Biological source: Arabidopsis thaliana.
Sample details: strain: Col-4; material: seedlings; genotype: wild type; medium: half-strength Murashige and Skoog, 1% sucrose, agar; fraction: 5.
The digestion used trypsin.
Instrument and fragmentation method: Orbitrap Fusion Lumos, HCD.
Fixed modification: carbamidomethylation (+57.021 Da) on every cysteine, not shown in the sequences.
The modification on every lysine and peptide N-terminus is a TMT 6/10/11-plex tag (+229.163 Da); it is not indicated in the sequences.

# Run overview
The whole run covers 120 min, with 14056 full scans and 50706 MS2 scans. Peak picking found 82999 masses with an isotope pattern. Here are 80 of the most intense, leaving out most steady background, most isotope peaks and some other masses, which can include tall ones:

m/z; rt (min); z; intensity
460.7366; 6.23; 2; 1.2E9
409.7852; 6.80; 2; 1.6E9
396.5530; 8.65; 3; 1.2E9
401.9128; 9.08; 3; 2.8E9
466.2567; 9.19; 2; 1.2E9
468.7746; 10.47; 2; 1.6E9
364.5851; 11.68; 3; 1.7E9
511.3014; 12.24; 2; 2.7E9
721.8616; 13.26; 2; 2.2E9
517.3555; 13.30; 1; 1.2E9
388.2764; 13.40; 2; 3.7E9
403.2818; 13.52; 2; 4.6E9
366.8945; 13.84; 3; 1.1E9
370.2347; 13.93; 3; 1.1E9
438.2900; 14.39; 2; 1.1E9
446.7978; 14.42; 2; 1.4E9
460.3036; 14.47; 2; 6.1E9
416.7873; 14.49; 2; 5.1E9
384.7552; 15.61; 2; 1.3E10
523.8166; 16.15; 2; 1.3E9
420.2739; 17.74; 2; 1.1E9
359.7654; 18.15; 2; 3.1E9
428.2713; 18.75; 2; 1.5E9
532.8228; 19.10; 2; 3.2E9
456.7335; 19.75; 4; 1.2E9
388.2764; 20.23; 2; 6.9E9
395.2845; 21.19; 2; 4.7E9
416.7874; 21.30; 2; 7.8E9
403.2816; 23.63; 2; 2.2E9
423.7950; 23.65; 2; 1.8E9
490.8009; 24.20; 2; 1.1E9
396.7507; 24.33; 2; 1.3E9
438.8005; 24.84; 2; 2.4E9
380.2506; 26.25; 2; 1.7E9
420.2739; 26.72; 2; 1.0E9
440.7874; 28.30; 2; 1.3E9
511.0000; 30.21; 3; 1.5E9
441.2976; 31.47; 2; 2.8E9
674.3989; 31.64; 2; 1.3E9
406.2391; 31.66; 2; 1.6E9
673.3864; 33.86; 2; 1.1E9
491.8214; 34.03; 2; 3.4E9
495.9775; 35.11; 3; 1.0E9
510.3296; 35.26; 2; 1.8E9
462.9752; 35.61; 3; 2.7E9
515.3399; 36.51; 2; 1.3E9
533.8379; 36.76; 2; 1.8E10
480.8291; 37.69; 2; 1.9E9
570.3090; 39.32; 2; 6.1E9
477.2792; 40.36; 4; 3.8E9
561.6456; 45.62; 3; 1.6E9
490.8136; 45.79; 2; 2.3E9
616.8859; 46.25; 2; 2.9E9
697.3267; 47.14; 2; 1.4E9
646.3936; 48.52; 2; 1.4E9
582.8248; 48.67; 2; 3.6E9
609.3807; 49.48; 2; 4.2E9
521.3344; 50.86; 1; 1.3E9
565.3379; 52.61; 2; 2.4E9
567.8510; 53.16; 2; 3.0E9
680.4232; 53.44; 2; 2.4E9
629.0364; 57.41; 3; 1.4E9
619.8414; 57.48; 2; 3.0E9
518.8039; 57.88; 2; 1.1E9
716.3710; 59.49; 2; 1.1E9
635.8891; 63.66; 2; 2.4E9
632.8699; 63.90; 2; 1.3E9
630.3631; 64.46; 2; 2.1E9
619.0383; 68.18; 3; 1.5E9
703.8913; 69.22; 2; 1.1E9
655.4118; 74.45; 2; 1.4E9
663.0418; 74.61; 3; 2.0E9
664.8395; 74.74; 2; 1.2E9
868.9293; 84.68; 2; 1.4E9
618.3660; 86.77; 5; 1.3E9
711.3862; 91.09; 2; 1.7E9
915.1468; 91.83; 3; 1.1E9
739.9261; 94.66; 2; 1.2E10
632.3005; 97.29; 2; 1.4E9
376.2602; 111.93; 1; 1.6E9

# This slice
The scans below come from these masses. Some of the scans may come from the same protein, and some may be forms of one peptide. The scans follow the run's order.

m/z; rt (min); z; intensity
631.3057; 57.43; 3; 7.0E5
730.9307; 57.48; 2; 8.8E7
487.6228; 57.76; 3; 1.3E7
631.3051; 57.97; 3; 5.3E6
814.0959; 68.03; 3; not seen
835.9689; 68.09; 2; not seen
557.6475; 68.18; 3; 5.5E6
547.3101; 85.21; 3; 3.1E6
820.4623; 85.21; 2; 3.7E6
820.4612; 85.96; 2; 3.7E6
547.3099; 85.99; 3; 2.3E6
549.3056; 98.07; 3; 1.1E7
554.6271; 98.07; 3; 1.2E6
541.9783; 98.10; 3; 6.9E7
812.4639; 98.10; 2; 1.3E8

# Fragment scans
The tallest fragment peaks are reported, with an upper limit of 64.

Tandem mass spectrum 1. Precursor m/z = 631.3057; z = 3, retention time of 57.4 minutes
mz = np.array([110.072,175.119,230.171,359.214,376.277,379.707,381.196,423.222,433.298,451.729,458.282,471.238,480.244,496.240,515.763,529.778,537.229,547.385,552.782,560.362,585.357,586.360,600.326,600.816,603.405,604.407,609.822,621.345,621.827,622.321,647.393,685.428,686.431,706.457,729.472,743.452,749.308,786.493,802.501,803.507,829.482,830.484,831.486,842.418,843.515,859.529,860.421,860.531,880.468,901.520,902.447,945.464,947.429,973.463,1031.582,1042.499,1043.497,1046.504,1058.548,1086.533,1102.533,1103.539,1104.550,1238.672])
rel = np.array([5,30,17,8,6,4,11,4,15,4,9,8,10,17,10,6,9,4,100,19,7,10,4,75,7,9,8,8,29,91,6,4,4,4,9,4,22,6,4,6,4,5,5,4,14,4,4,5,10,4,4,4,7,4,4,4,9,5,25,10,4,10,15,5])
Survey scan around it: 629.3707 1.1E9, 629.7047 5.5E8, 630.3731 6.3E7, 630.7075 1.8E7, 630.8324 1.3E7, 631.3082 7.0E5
Identified fragments: 175.119 is y1; 537.229 is y4; 749.308 is y6; 458.282 is b2; 621.345 is b3; 379.707 is b4++; 423.222 is b5++; 480.244 is b6++; 515.763 is b7++; 471.238 is b6-H2O++; 110.072 is immonium H; 230.171 is whole tag
Call: IDYHSNAIPDMACR 99%

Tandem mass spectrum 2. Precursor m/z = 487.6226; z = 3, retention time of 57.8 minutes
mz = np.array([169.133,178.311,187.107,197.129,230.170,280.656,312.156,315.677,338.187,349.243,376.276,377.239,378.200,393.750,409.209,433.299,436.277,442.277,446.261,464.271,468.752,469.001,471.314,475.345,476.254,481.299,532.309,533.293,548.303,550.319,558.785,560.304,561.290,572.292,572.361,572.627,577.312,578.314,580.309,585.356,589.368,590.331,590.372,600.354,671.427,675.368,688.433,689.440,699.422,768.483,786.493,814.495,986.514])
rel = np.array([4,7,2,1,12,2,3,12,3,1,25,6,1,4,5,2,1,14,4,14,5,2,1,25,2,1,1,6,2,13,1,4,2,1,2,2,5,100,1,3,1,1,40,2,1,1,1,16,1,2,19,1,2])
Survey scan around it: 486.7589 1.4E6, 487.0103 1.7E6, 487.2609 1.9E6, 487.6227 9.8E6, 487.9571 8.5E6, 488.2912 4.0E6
Identified fragments: 376.276 is y1; 475.345 is y2; 590.372 is y3; 689.440 is y4; 786.493 is y5; 393.750 is y5++; 442.277 is y6++; 377.239 is b1; 464.271 is b2; 578.314 is b3; 675.368 is b4; 986.514 is b7; 572.361 is y3-H2O; 671.427 is y4-H2O; 768.483 is y5-H2O; 446.261 is b2-H2O; 560.304 is b3-H2O; 561.290 is b3-NH3; 349.243 is a1; 436.277 is a2; 550.319 is a3; 169.133 is internal PV-CO; 197.129 is internal PV; 312.156 is internal PVD; 409.209 is internal PPVD; 230.170 is whole tag
Call: FSNPPVDVK 99%

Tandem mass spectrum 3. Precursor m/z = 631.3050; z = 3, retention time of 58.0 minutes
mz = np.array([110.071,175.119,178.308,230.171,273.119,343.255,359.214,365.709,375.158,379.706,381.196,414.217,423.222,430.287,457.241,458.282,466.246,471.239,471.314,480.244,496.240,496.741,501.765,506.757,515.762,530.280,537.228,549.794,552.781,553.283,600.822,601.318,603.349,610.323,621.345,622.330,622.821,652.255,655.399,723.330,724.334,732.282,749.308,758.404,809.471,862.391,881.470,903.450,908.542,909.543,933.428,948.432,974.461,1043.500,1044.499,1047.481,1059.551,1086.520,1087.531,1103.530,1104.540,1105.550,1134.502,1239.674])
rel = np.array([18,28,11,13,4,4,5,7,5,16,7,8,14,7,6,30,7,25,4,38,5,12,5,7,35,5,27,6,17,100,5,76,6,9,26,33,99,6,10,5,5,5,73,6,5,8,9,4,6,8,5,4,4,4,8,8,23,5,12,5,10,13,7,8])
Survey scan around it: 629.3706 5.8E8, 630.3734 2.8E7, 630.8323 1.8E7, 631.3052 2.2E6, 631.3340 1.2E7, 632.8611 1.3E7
The same precursor as scan 1. The peaks in common include scan 1's b3, b4++, b5++, b6++, b7++, y1, y4 and y6.
Identified fragments: 175.119 is y1; 537.228 is y4; 652.255 is y5; 749.308 is y6; 375.158 is y6++; 862.391 is y7; 933.428 is y8; 1047.481 is y9; 1134.502 is y10; 343.255 is b1; 458.282 is b2; 621.345 is b3; 758.404 is b4; 379.706 is b4++; 423.222 is b5++; 480.244 is b6++; 515.762 is b7++; 732.282 is y6-NH3; 414.217 is b5-H2O++; 471.239 is b6-H2O++; 506.757 is b7-H2O++; 430.287 is a2; 273.119 is internal SNA; 110.071 is immonium H; 230.171 is whole tag
Call: IDYHSNAIPDMACR 99%

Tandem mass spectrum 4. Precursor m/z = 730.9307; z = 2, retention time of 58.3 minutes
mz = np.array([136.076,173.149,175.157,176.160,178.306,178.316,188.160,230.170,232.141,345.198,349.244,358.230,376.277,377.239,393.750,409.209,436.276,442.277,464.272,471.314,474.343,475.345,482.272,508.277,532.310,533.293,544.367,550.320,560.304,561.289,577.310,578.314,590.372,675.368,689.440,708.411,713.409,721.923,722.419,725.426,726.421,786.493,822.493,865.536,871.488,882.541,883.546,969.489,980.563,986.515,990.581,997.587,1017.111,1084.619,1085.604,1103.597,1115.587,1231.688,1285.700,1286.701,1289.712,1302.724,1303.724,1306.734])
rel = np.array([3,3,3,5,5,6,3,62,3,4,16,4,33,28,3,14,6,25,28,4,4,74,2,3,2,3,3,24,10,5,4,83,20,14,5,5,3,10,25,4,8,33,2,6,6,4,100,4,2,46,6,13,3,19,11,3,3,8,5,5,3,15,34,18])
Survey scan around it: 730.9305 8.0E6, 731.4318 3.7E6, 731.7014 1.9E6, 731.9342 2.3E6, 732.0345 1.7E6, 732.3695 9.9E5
The same neutral mass as scan 2, at another charge and at about the same time. Shared peaks include that scan's b7, y1, y2, y3, y4, y5, y5++ and y6++.
Identified fragments: 376.277 is y1; 475.345 is y2; 590.372 is y3; 689.440 is y4; 786.493 is y5; 393.750 is y5++; 883.546 is y6; 442.277 is y6++; 997.587 is y7; 1084.619 is y8; 377.239 is b1; 464.272 is b2; 578.314 is b3; 675.368 is b4; 871.488 is b6; 986.515 is b7; 865.536 is y6-H2O; 980.563 is y7-NH3; 560.304 is b3-H2O; 561.289 is b3-NH3; 969.489 is b7-NH3; 349.244 is a1; 436.276 is a2; 550.320 is a3; 721.923 is prec-H2O++; 722.419 is prec-NH3++; 409.209 is internal PPVD; 508.277 is internal PPVDV; 230.170 is whole tag
Call: FSNPPVDVK 99%

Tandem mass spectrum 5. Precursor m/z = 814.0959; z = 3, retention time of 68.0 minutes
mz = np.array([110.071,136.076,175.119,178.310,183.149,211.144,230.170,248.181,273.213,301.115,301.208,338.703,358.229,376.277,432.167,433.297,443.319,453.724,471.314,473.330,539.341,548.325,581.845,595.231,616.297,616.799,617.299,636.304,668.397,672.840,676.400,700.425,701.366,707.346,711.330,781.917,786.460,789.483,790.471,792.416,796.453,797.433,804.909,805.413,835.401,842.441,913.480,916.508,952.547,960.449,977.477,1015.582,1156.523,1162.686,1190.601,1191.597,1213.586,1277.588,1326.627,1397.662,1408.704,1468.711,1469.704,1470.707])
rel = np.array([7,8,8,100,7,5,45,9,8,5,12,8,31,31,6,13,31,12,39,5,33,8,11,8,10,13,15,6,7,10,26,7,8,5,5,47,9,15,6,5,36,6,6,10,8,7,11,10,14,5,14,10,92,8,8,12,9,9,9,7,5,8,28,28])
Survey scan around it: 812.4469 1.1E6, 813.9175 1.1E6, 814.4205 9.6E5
Identified fragments: 376.277 is y1; 539.341 is y2; 676.400 is y3; 338.703 is y3++; 789.483 is y4; 952.547 is y5; 1162.686 is y7; 581.845 is y7++; 636.304 is b3; 707.346 is b4; 835.401 is b5; 977.477 is b7; 1277.588 is b10; 842.441 is b6-CH4SO; 913.480 is b7-CH4SO; 960.449 is b7-NH3; 1213.586 is b10-CH4SO; 1469.704 is b12-H2O; 1470.707 is b12-NH3; 301.115 is internal N[+0.9840]AN; 110.071 is immonium H; 136.076 is immonium Y; 230.170 is whole tag
Call: M[+15.9949]VCAQAAN[+0.9840]ANPLYLHYK via the M+1 peak 40%; else M[+15.9949]VCAQAANAN[+0.9840]PLYLHYK via the M+1 peak 35%; else M[+15.9949]VCAQAANANPLYLHYK via the M+2 peak 15%

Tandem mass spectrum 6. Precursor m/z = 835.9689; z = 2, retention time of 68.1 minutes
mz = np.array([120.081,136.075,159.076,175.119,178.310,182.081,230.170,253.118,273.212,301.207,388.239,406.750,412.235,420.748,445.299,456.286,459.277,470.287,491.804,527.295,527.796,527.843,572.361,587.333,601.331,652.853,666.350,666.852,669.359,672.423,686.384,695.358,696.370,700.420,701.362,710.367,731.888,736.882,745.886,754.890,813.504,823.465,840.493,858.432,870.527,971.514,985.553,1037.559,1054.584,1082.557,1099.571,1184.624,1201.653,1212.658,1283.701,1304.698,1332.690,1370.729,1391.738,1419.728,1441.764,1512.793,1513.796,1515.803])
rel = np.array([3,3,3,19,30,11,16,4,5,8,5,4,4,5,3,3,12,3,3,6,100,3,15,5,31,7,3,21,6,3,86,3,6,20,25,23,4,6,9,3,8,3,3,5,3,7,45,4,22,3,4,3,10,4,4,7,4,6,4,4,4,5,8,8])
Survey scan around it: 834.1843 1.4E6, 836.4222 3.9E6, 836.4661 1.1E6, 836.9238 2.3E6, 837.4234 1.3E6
Identified fragments: 175.119 is y1; 686.384 is y6; 858.432 is y8; 971.514 is y9; 1099.571 is y10; 1212.658 is y11; 1283.701 is y12; 1370.729 is y13; 301.207 is b1; 388.239 is b2; 459.277 is b3; 572.361 is b4; 700.420 is b5; 813.504 is b6; 870.527 is b7; 985.553 is b8; 669.359 is y6-NH3; 1082.557 is y10-NH3; 273.212 is a1; 672.423 is a5; 230.170 is whole tag
Call: ASAIQIGDPVSIDR 99%

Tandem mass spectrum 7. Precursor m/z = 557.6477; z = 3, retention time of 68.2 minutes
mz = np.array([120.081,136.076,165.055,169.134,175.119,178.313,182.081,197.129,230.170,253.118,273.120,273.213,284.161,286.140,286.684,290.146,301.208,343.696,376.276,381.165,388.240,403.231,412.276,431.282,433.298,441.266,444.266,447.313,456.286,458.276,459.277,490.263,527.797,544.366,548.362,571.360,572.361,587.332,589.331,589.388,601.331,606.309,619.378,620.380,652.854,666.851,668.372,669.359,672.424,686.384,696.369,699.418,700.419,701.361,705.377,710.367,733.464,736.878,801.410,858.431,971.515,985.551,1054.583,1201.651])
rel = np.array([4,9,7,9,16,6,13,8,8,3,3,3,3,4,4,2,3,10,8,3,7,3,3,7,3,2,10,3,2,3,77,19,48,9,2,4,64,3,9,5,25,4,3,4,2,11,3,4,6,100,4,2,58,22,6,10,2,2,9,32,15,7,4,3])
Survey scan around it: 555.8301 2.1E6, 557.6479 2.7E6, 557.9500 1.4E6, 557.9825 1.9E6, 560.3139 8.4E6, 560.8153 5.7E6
The same neutral mass as scan 6, at another charge and at about the same time. The peaks in common include scan 6's b3, b4, b5, b8, y1, y6, y8 and y9.
Identified fragments: 175.119 is y1; 290.146 is y2; 403.231 is y3; 490.263 is y4; 589.331 is y5; 686.384 is y6; 343.696 is y6++; 801.410 is y7; 858.431 is y8; 971.515 is y9; 301.208 is b1; 388.240 is b2; 459.277 is b3; 572.361 is b4; 700.419 is b5; 985.551 is b8; 273.120 is y2-NH3; 668.372 is y6-H2O; 669.359 is y6-NH3; 441.266 is b3-H2O; 273.213 is a1; 431.282 is a3; 544.366 is a4; 672.424 is a5; 169.134 is internal PV-CO; 197.129 is internal PV; 284.161 is internal PVS; 286.140 is internal IGD; 230.170 is whole tag
Call: ASAIQIGDPVSIDR 99%

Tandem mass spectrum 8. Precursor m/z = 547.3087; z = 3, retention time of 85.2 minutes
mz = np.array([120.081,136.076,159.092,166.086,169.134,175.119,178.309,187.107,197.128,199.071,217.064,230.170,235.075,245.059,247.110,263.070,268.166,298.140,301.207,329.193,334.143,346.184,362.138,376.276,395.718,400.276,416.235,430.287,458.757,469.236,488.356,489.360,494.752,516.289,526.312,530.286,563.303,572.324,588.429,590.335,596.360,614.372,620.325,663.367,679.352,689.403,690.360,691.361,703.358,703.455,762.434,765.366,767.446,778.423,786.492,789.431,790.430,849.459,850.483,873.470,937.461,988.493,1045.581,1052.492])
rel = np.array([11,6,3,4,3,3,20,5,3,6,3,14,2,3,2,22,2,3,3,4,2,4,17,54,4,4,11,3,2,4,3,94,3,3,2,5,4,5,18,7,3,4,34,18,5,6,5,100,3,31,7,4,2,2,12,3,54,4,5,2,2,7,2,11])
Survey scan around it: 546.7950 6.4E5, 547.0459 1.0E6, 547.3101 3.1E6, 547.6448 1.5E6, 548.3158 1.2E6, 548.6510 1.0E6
Identified fragments: 376.276 is y1; 489.360 is y2; 588.429 is y3; 703.455 is y4; 850.483 is y5; 301.207 is b1; 416.235 is b2; 563.303 is b3; 620.325 is b4; 691.361 is b5; 790.430 is b6; 937.461 is b7; 1052.492 is b8; 786.492 is y5-CH4SO; 873.470 is b7-CH4SO; 988.493 is b8-CH4SO; 663.367 is a5; 762.434 is a6; 235.075 is internal M[+15.9949]D-CO; 247.110 is internal VM[+15.9949]; 263.070 is internal M[+15.9949]D; 362.138 is internal VM[+15.9949]D; 120.081 is immonium F; 230.170 is whole tag
Call: ADFGAVM[+15.9949]DVLK 99%

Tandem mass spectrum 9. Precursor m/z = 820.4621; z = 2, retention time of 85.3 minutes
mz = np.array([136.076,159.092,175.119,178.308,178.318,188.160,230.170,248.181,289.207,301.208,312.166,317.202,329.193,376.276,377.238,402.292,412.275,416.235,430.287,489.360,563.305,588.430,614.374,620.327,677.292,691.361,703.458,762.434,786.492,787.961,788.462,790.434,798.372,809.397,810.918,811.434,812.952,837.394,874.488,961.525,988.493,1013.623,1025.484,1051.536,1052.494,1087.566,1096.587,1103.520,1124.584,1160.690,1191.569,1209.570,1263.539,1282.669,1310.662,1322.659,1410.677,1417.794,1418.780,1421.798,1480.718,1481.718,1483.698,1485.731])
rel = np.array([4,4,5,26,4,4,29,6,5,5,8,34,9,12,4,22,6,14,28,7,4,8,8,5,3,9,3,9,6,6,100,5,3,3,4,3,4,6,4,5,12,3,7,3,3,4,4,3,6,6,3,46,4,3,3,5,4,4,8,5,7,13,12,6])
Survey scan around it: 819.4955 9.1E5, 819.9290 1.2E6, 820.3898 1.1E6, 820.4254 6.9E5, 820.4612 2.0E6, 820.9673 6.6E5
The same neutral mass as scan 8, at another charge and at about the same time. Recurring here: scan 8's b4, b5, b6, b8, y1, y2, y3 and y4.
Identified fragments: 376.276 is y1; 489.360 is y2; 588.430 is y3; 703.458 is y4; 301.208 is b1; 416.235 is b2; 563.305 is b3; 620.327 is b4; 691.361 is b5; 790.434 is b6; 1052.494 is b8; 786.492 is y5-CH4SO; 1013.623 is y8-CH4SO; 1160.690 is y9-CH4SO; 988.493 is b8-CH4SO; 1087.566 is b9-CH4SO; 762.434 is a6; 788.462 is prec-CH4SO++; 230.170 is whole tag
Call: ADFGAVM[+15.9949]DVLK 90%

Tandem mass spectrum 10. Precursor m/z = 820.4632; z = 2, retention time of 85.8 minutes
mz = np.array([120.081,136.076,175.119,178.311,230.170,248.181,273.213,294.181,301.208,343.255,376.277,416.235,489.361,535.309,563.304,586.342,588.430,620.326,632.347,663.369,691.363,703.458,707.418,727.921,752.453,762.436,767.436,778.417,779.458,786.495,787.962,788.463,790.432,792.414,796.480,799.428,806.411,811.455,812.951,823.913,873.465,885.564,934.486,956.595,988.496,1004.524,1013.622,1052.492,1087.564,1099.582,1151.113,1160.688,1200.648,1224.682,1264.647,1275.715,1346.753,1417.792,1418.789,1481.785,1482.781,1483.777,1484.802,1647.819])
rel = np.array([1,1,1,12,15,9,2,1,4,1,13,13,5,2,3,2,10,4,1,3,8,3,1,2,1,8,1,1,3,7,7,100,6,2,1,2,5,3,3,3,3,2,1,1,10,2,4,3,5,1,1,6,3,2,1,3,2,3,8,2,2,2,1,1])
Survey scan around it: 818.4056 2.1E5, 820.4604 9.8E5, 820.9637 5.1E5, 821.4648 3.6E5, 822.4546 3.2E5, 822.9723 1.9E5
Same precursor as scan 9. Shared peaks include that scan's b4, b5, b6, b8, y1, y2, y3 and y4.
Identified fragments: 376.277 is y1; 489.361 is y2; 588.430 is y3; 703.458 is y4; 1224.682 is y9; 301.208 is b1; 416.235 is b2; 563.304 is b3; 620.326 is b4; 691.363 is b5; 790.432 is b6; 1052.492 is b8; 1264.647 is b10; 786.495 is y5-CH4SO; 885.564 is y6-CH4SO; 956.595 is y7-CH4SO; 1013.622 is y8-CH4SO; 1160.688 is y9-CH4SO; 1275.715 is y10-CH4SO; 873.465 is b7-CH4SO; 988.496 is b8-CH4SO; 1087.564 is b9-CH4SO; 1200.648 is b10-CH4SO; 273.213 is a1; 535.309 is a3; 663.369 is a5; 762.436 is a6; 788.463 is prec-CH4SO++; 811.455 is prec-H2O++; 120.081 is immonium F; 230.170 is whole tag
Call: ADFGAVM[+15.9949]DVLK 99%

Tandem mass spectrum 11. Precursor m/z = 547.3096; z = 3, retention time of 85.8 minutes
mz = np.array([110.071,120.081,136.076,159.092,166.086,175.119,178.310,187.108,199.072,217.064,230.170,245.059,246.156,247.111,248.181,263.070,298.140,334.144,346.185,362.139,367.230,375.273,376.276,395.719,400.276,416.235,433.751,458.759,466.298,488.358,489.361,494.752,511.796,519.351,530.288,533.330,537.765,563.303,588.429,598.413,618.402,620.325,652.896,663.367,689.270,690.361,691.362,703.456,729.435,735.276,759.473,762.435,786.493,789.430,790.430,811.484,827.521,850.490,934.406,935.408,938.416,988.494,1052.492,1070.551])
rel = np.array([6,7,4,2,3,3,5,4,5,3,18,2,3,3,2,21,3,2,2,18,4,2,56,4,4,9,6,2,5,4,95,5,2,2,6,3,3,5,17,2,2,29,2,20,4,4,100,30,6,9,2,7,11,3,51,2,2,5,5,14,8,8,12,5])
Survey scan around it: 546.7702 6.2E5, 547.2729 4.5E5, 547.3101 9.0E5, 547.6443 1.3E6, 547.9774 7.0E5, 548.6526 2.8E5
Same neutral mass as scan 9, at another charge. Recurring here: that scan's b4, b5, b6, b8, y1, y2, y3 and y4.
Identified fragments: 376.276 is y1; 489.361 is y2; 588.429 is y3; 703.456 is y4; 850.490 is y5; 416.235 is b2; 563.303 is b3; 620.325 is b4; 691.362 is b5; 790.430 is b6; 1052.492 is b8; 786.493 is y5-CH4SO; 988.494 is b8-CH4SO; 663.367 is a5; 762.435 is a6; 247.111 is internal VM[+15.9949]; 263.070 is internal M[+15.9949]D; 362.139 is internal VM[+15.9949]D; 120.081 is immonium F; 230.170 is whole tag
Call: ADFGAVM[+15.9949]DVLK 99%

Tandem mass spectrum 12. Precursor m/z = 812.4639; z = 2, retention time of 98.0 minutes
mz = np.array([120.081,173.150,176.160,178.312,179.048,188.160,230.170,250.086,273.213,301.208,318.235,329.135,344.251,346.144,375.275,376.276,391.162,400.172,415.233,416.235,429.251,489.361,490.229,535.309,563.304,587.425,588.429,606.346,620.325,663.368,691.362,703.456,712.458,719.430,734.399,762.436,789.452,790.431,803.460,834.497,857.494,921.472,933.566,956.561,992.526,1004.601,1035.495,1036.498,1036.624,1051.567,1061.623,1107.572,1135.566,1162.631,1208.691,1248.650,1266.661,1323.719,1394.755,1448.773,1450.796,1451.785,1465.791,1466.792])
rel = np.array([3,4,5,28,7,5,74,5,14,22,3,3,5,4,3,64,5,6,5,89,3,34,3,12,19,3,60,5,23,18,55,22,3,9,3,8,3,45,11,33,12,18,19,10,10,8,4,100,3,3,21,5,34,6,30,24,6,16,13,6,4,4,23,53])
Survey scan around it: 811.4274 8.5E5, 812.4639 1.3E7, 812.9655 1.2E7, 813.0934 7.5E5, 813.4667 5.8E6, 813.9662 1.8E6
Compared with scan 8, this peptide measures about 15.99 Da lighter. Recurring here: that scan's b3, b4, b5, b6, y1, y2, y3 and y4. Moved by the same mass: that scan's b7 to 921.472, b8 to 1036.498, y5 to 834.497.
Identified fragments: 376.276 is y1; 489.361 is y2; 588.429 is y3; 703.456 is y4; 834.497 is y5; 933.566 is y6; 1004.601 is y7; 1061.623 is y8; 1208.691 is y9; 1323.719 is y10; 301.208 is b1; 416.235 is b2; 563.304 is b3; 620.325 is b4; 691.362 is b5; 790.431 is b6; 921.472 is b7; 1036.498 is b8; 1135.566 is b9; 1248.650 is b10; 273.213 is a1; 535.309 is a3; 663.368 is a5; 762.436 is a6; 1107.572 is a9; 803.460 is prec-H2O++; 346.144 is internal VMD; 391.162 is internal DFGA; 120.081 is immonium F; 230.170 is whole tag
Call: ADFGAVMDVLK 99%

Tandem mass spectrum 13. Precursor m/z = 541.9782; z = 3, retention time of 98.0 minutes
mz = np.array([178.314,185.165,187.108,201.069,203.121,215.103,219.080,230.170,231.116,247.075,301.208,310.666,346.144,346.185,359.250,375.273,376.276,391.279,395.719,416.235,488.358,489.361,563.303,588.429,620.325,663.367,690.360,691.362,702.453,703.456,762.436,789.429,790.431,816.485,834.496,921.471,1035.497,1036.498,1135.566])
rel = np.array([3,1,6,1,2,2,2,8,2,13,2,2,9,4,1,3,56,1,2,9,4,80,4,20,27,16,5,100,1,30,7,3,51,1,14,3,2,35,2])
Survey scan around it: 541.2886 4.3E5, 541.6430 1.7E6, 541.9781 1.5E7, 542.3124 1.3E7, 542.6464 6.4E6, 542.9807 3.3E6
Same neutral mass as scan 12, in a different charge state and at about the same time. Shared peaks include scan 12's b7, b8, b9, y1, y2, y3, y4 and y5.
Identified fragments: 376.276 is y1; 489.361 is y2; 588.429 is y3; 703.456 is y4; 834.496 is y5; 301.208 is b1; 416.235 is b2; 563.303 is b3; 620.325 is b4; 691.362 is b5; 790.431 is b6; 921.471 is b7; 1036.498 is b8; 1135.566 is b9; 359.250 is y1-NH3; 816.485 is y5-H2O; 663.367 is a5; 762.436 is a6; 187.108 is internal DV-CO; 203.121 is internal VM-CO; 215.103 is internal DV; 219.080 is internal MD-CO; 231.116 is internal VM; 247.075 is internal MD; 346.144 is internal VMD; 230.170 is whole tag
Call: ADFGAVMDVLK 99%

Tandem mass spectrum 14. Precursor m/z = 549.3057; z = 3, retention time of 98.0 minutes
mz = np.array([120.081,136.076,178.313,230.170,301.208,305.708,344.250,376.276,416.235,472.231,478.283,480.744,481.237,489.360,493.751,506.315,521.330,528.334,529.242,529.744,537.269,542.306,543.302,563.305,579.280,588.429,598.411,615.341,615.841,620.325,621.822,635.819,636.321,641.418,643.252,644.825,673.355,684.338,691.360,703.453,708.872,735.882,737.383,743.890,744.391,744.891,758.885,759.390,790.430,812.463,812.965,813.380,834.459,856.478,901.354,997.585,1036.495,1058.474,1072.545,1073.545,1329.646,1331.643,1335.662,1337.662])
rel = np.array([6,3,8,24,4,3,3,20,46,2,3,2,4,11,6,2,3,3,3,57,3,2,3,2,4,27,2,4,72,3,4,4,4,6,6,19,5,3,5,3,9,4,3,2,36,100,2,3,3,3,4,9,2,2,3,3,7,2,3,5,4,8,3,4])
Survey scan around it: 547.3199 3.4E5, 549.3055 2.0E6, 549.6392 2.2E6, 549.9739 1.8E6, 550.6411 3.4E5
Compared with scan 12, the neutral mass is about 21.98 Da heavier. Recurring here: scan 12's b2, b3, b4, b5, b6, y1, y2 and y3. Shifted by that mass: scan 12's b8 to 1058.474, y5 to 856.478.
Identified fragments: 376.276 is y1; 489.360 is y2; 588.429 is y3; 856.478 is y5; 542.306 is y8++; 615.841 is y9++; 673.355 is y10++; 301.208 is b1; 416.235 is b2; 563.305 is b3; 620.325 is b4; 691.360 is b5; 790.430 is b6; 1058.474 is b8; 543.302 is prec-H2O+++; 120.081 is immonium F; 230.170 is whole tag
Call: ADFGAVMDVLK, carrying a sodium ion in place of a proton (+21.982 Da) at an undetermined site 90%

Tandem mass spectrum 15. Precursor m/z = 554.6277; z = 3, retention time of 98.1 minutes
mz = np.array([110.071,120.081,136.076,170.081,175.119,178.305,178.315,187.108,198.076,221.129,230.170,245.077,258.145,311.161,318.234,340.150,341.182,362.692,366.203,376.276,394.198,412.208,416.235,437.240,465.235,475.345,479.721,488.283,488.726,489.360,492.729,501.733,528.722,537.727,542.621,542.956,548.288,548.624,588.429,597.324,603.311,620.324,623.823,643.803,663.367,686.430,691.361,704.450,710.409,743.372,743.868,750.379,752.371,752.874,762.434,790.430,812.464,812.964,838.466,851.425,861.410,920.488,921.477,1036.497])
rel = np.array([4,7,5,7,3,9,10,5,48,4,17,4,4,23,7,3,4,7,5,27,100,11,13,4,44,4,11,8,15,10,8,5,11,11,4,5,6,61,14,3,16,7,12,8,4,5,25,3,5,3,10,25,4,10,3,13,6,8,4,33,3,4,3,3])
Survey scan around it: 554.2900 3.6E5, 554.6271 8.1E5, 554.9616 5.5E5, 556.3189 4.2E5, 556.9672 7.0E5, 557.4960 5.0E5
Against scan 12, the neutral mass is about 37.95 Da heavier. The peaks in common include scan 12's b2, b4, b5, b6, b7, y1, y2 and y3.
Identified fragments: 376.276 is y1; 489.360 is y2; 588.429 is y3; 623.823 is y9++; 416.235 is b2; 620.324 is b4; 691.361 is b5; 790.430 is b6; 921.477 is b7; 362.692 is y4-NH3++; 663.367 is a5; 762.434 is a6; 548.624 is prec-H2O+++; 120.081 is immonium F; 230.170 is whole tag
Call: ADFGAVMDVLK with a calcium ion in place of two protons (+37.947 Da) (unlocalised) 90%

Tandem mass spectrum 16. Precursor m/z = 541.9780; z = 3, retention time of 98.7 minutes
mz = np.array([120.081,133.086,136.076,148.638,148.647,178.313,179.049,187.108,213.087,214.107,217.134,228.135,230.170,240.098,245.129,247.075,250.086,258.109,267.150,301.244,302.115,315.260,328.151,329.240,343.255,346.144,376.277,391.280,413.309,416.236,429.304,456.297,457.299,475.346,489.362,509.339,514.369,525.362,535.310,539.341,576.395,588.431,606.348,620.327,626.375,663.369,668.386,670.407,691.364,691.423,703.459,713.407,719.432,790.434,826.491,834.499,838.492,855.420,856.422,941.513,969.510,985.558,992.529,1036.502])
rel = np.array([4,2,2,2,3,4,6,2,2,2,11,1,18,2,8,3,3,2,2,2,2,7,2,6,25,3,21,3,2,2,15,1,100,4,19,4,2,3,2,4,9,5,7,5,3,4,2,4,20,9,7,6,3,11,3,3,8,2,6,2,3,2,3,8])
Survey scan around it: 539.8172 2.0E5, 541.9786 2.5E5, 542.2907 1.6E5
Same precursor as scan 13. Recurring here: scan 13's b5, b6, b8, y1, y2, y3, y4 and y5.
Identified fragments: 376.277 is y1; 489.362 is y2; 588.431 is y3; 703.459 is y4; 834.499 is y5; 416.236 is b2; 620.327 is b4; 691.364 is b5; 790.434 is b6; 1036.502 is b8; 535.310 is a3; 663.369 is a5; 228.135 is internal GAV; 346.144 is internal VMD; 120.081 is immonium F; 230.170 is whole tag
Call: ADFGAVMDVLK 99%

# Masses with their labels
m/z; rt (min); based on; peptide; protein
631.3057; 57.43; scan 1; IDYHSNAIPDMACR; TS1
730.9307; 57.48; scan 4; FSNPPVDVK; TS1
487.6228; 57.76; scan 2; FSNPPVDVK; TS1
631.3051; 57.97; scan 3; IDYHSNAIPDMACR; TS1
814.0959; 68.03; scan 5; M[+15.9949]VCAQAAN[+0.9840]ANPLYLHYK via the M+1 peak (uncertain); TS1
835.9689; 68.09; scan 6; ASAIQIGDPVSIDR; TS1 (or a close relative)
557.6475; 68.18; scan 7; ASAIQIGDPVSIDR; TS1 (or a close relative)
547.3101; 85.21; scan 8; ADFGAVM[+15.9949]DVLK; TS1
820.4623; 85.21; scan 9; ADFGAVM[+15.9949]DVLK; TS1
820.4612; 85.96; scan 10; ADFGAVM[+15.9949]DVLK; TS1
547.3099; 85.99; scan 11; ADFGAVM[+15.9949]DVLK; TS1
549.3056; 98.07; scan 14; ADFGAVMDVLK with a sodium ion in place of a proton (+21.982 Da) (unlocalised); TS1
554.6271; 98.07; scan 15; ADFGAVMDVLK with a calcium ion in place of two protons (+37.947 Da) (unlocalised); TS1
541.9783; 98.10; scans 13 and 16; ADFGAVMDVLK; TS1
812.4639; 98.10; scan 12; ADFGAVMDVLK; TS1

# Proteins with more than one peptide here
- Scans 1, 2, 3, 4, 5, 6, 7, 8, 9, 10, 11, 12, 13, 14, 15 and 16: 5 peptides of Threonine synthase 1, chloroplastic (TS1, Q9S7B5). These scans cover residues 362-378, 394-407 and 483-516 of its 526 residues. 1 of the peptides could also come from a close relative.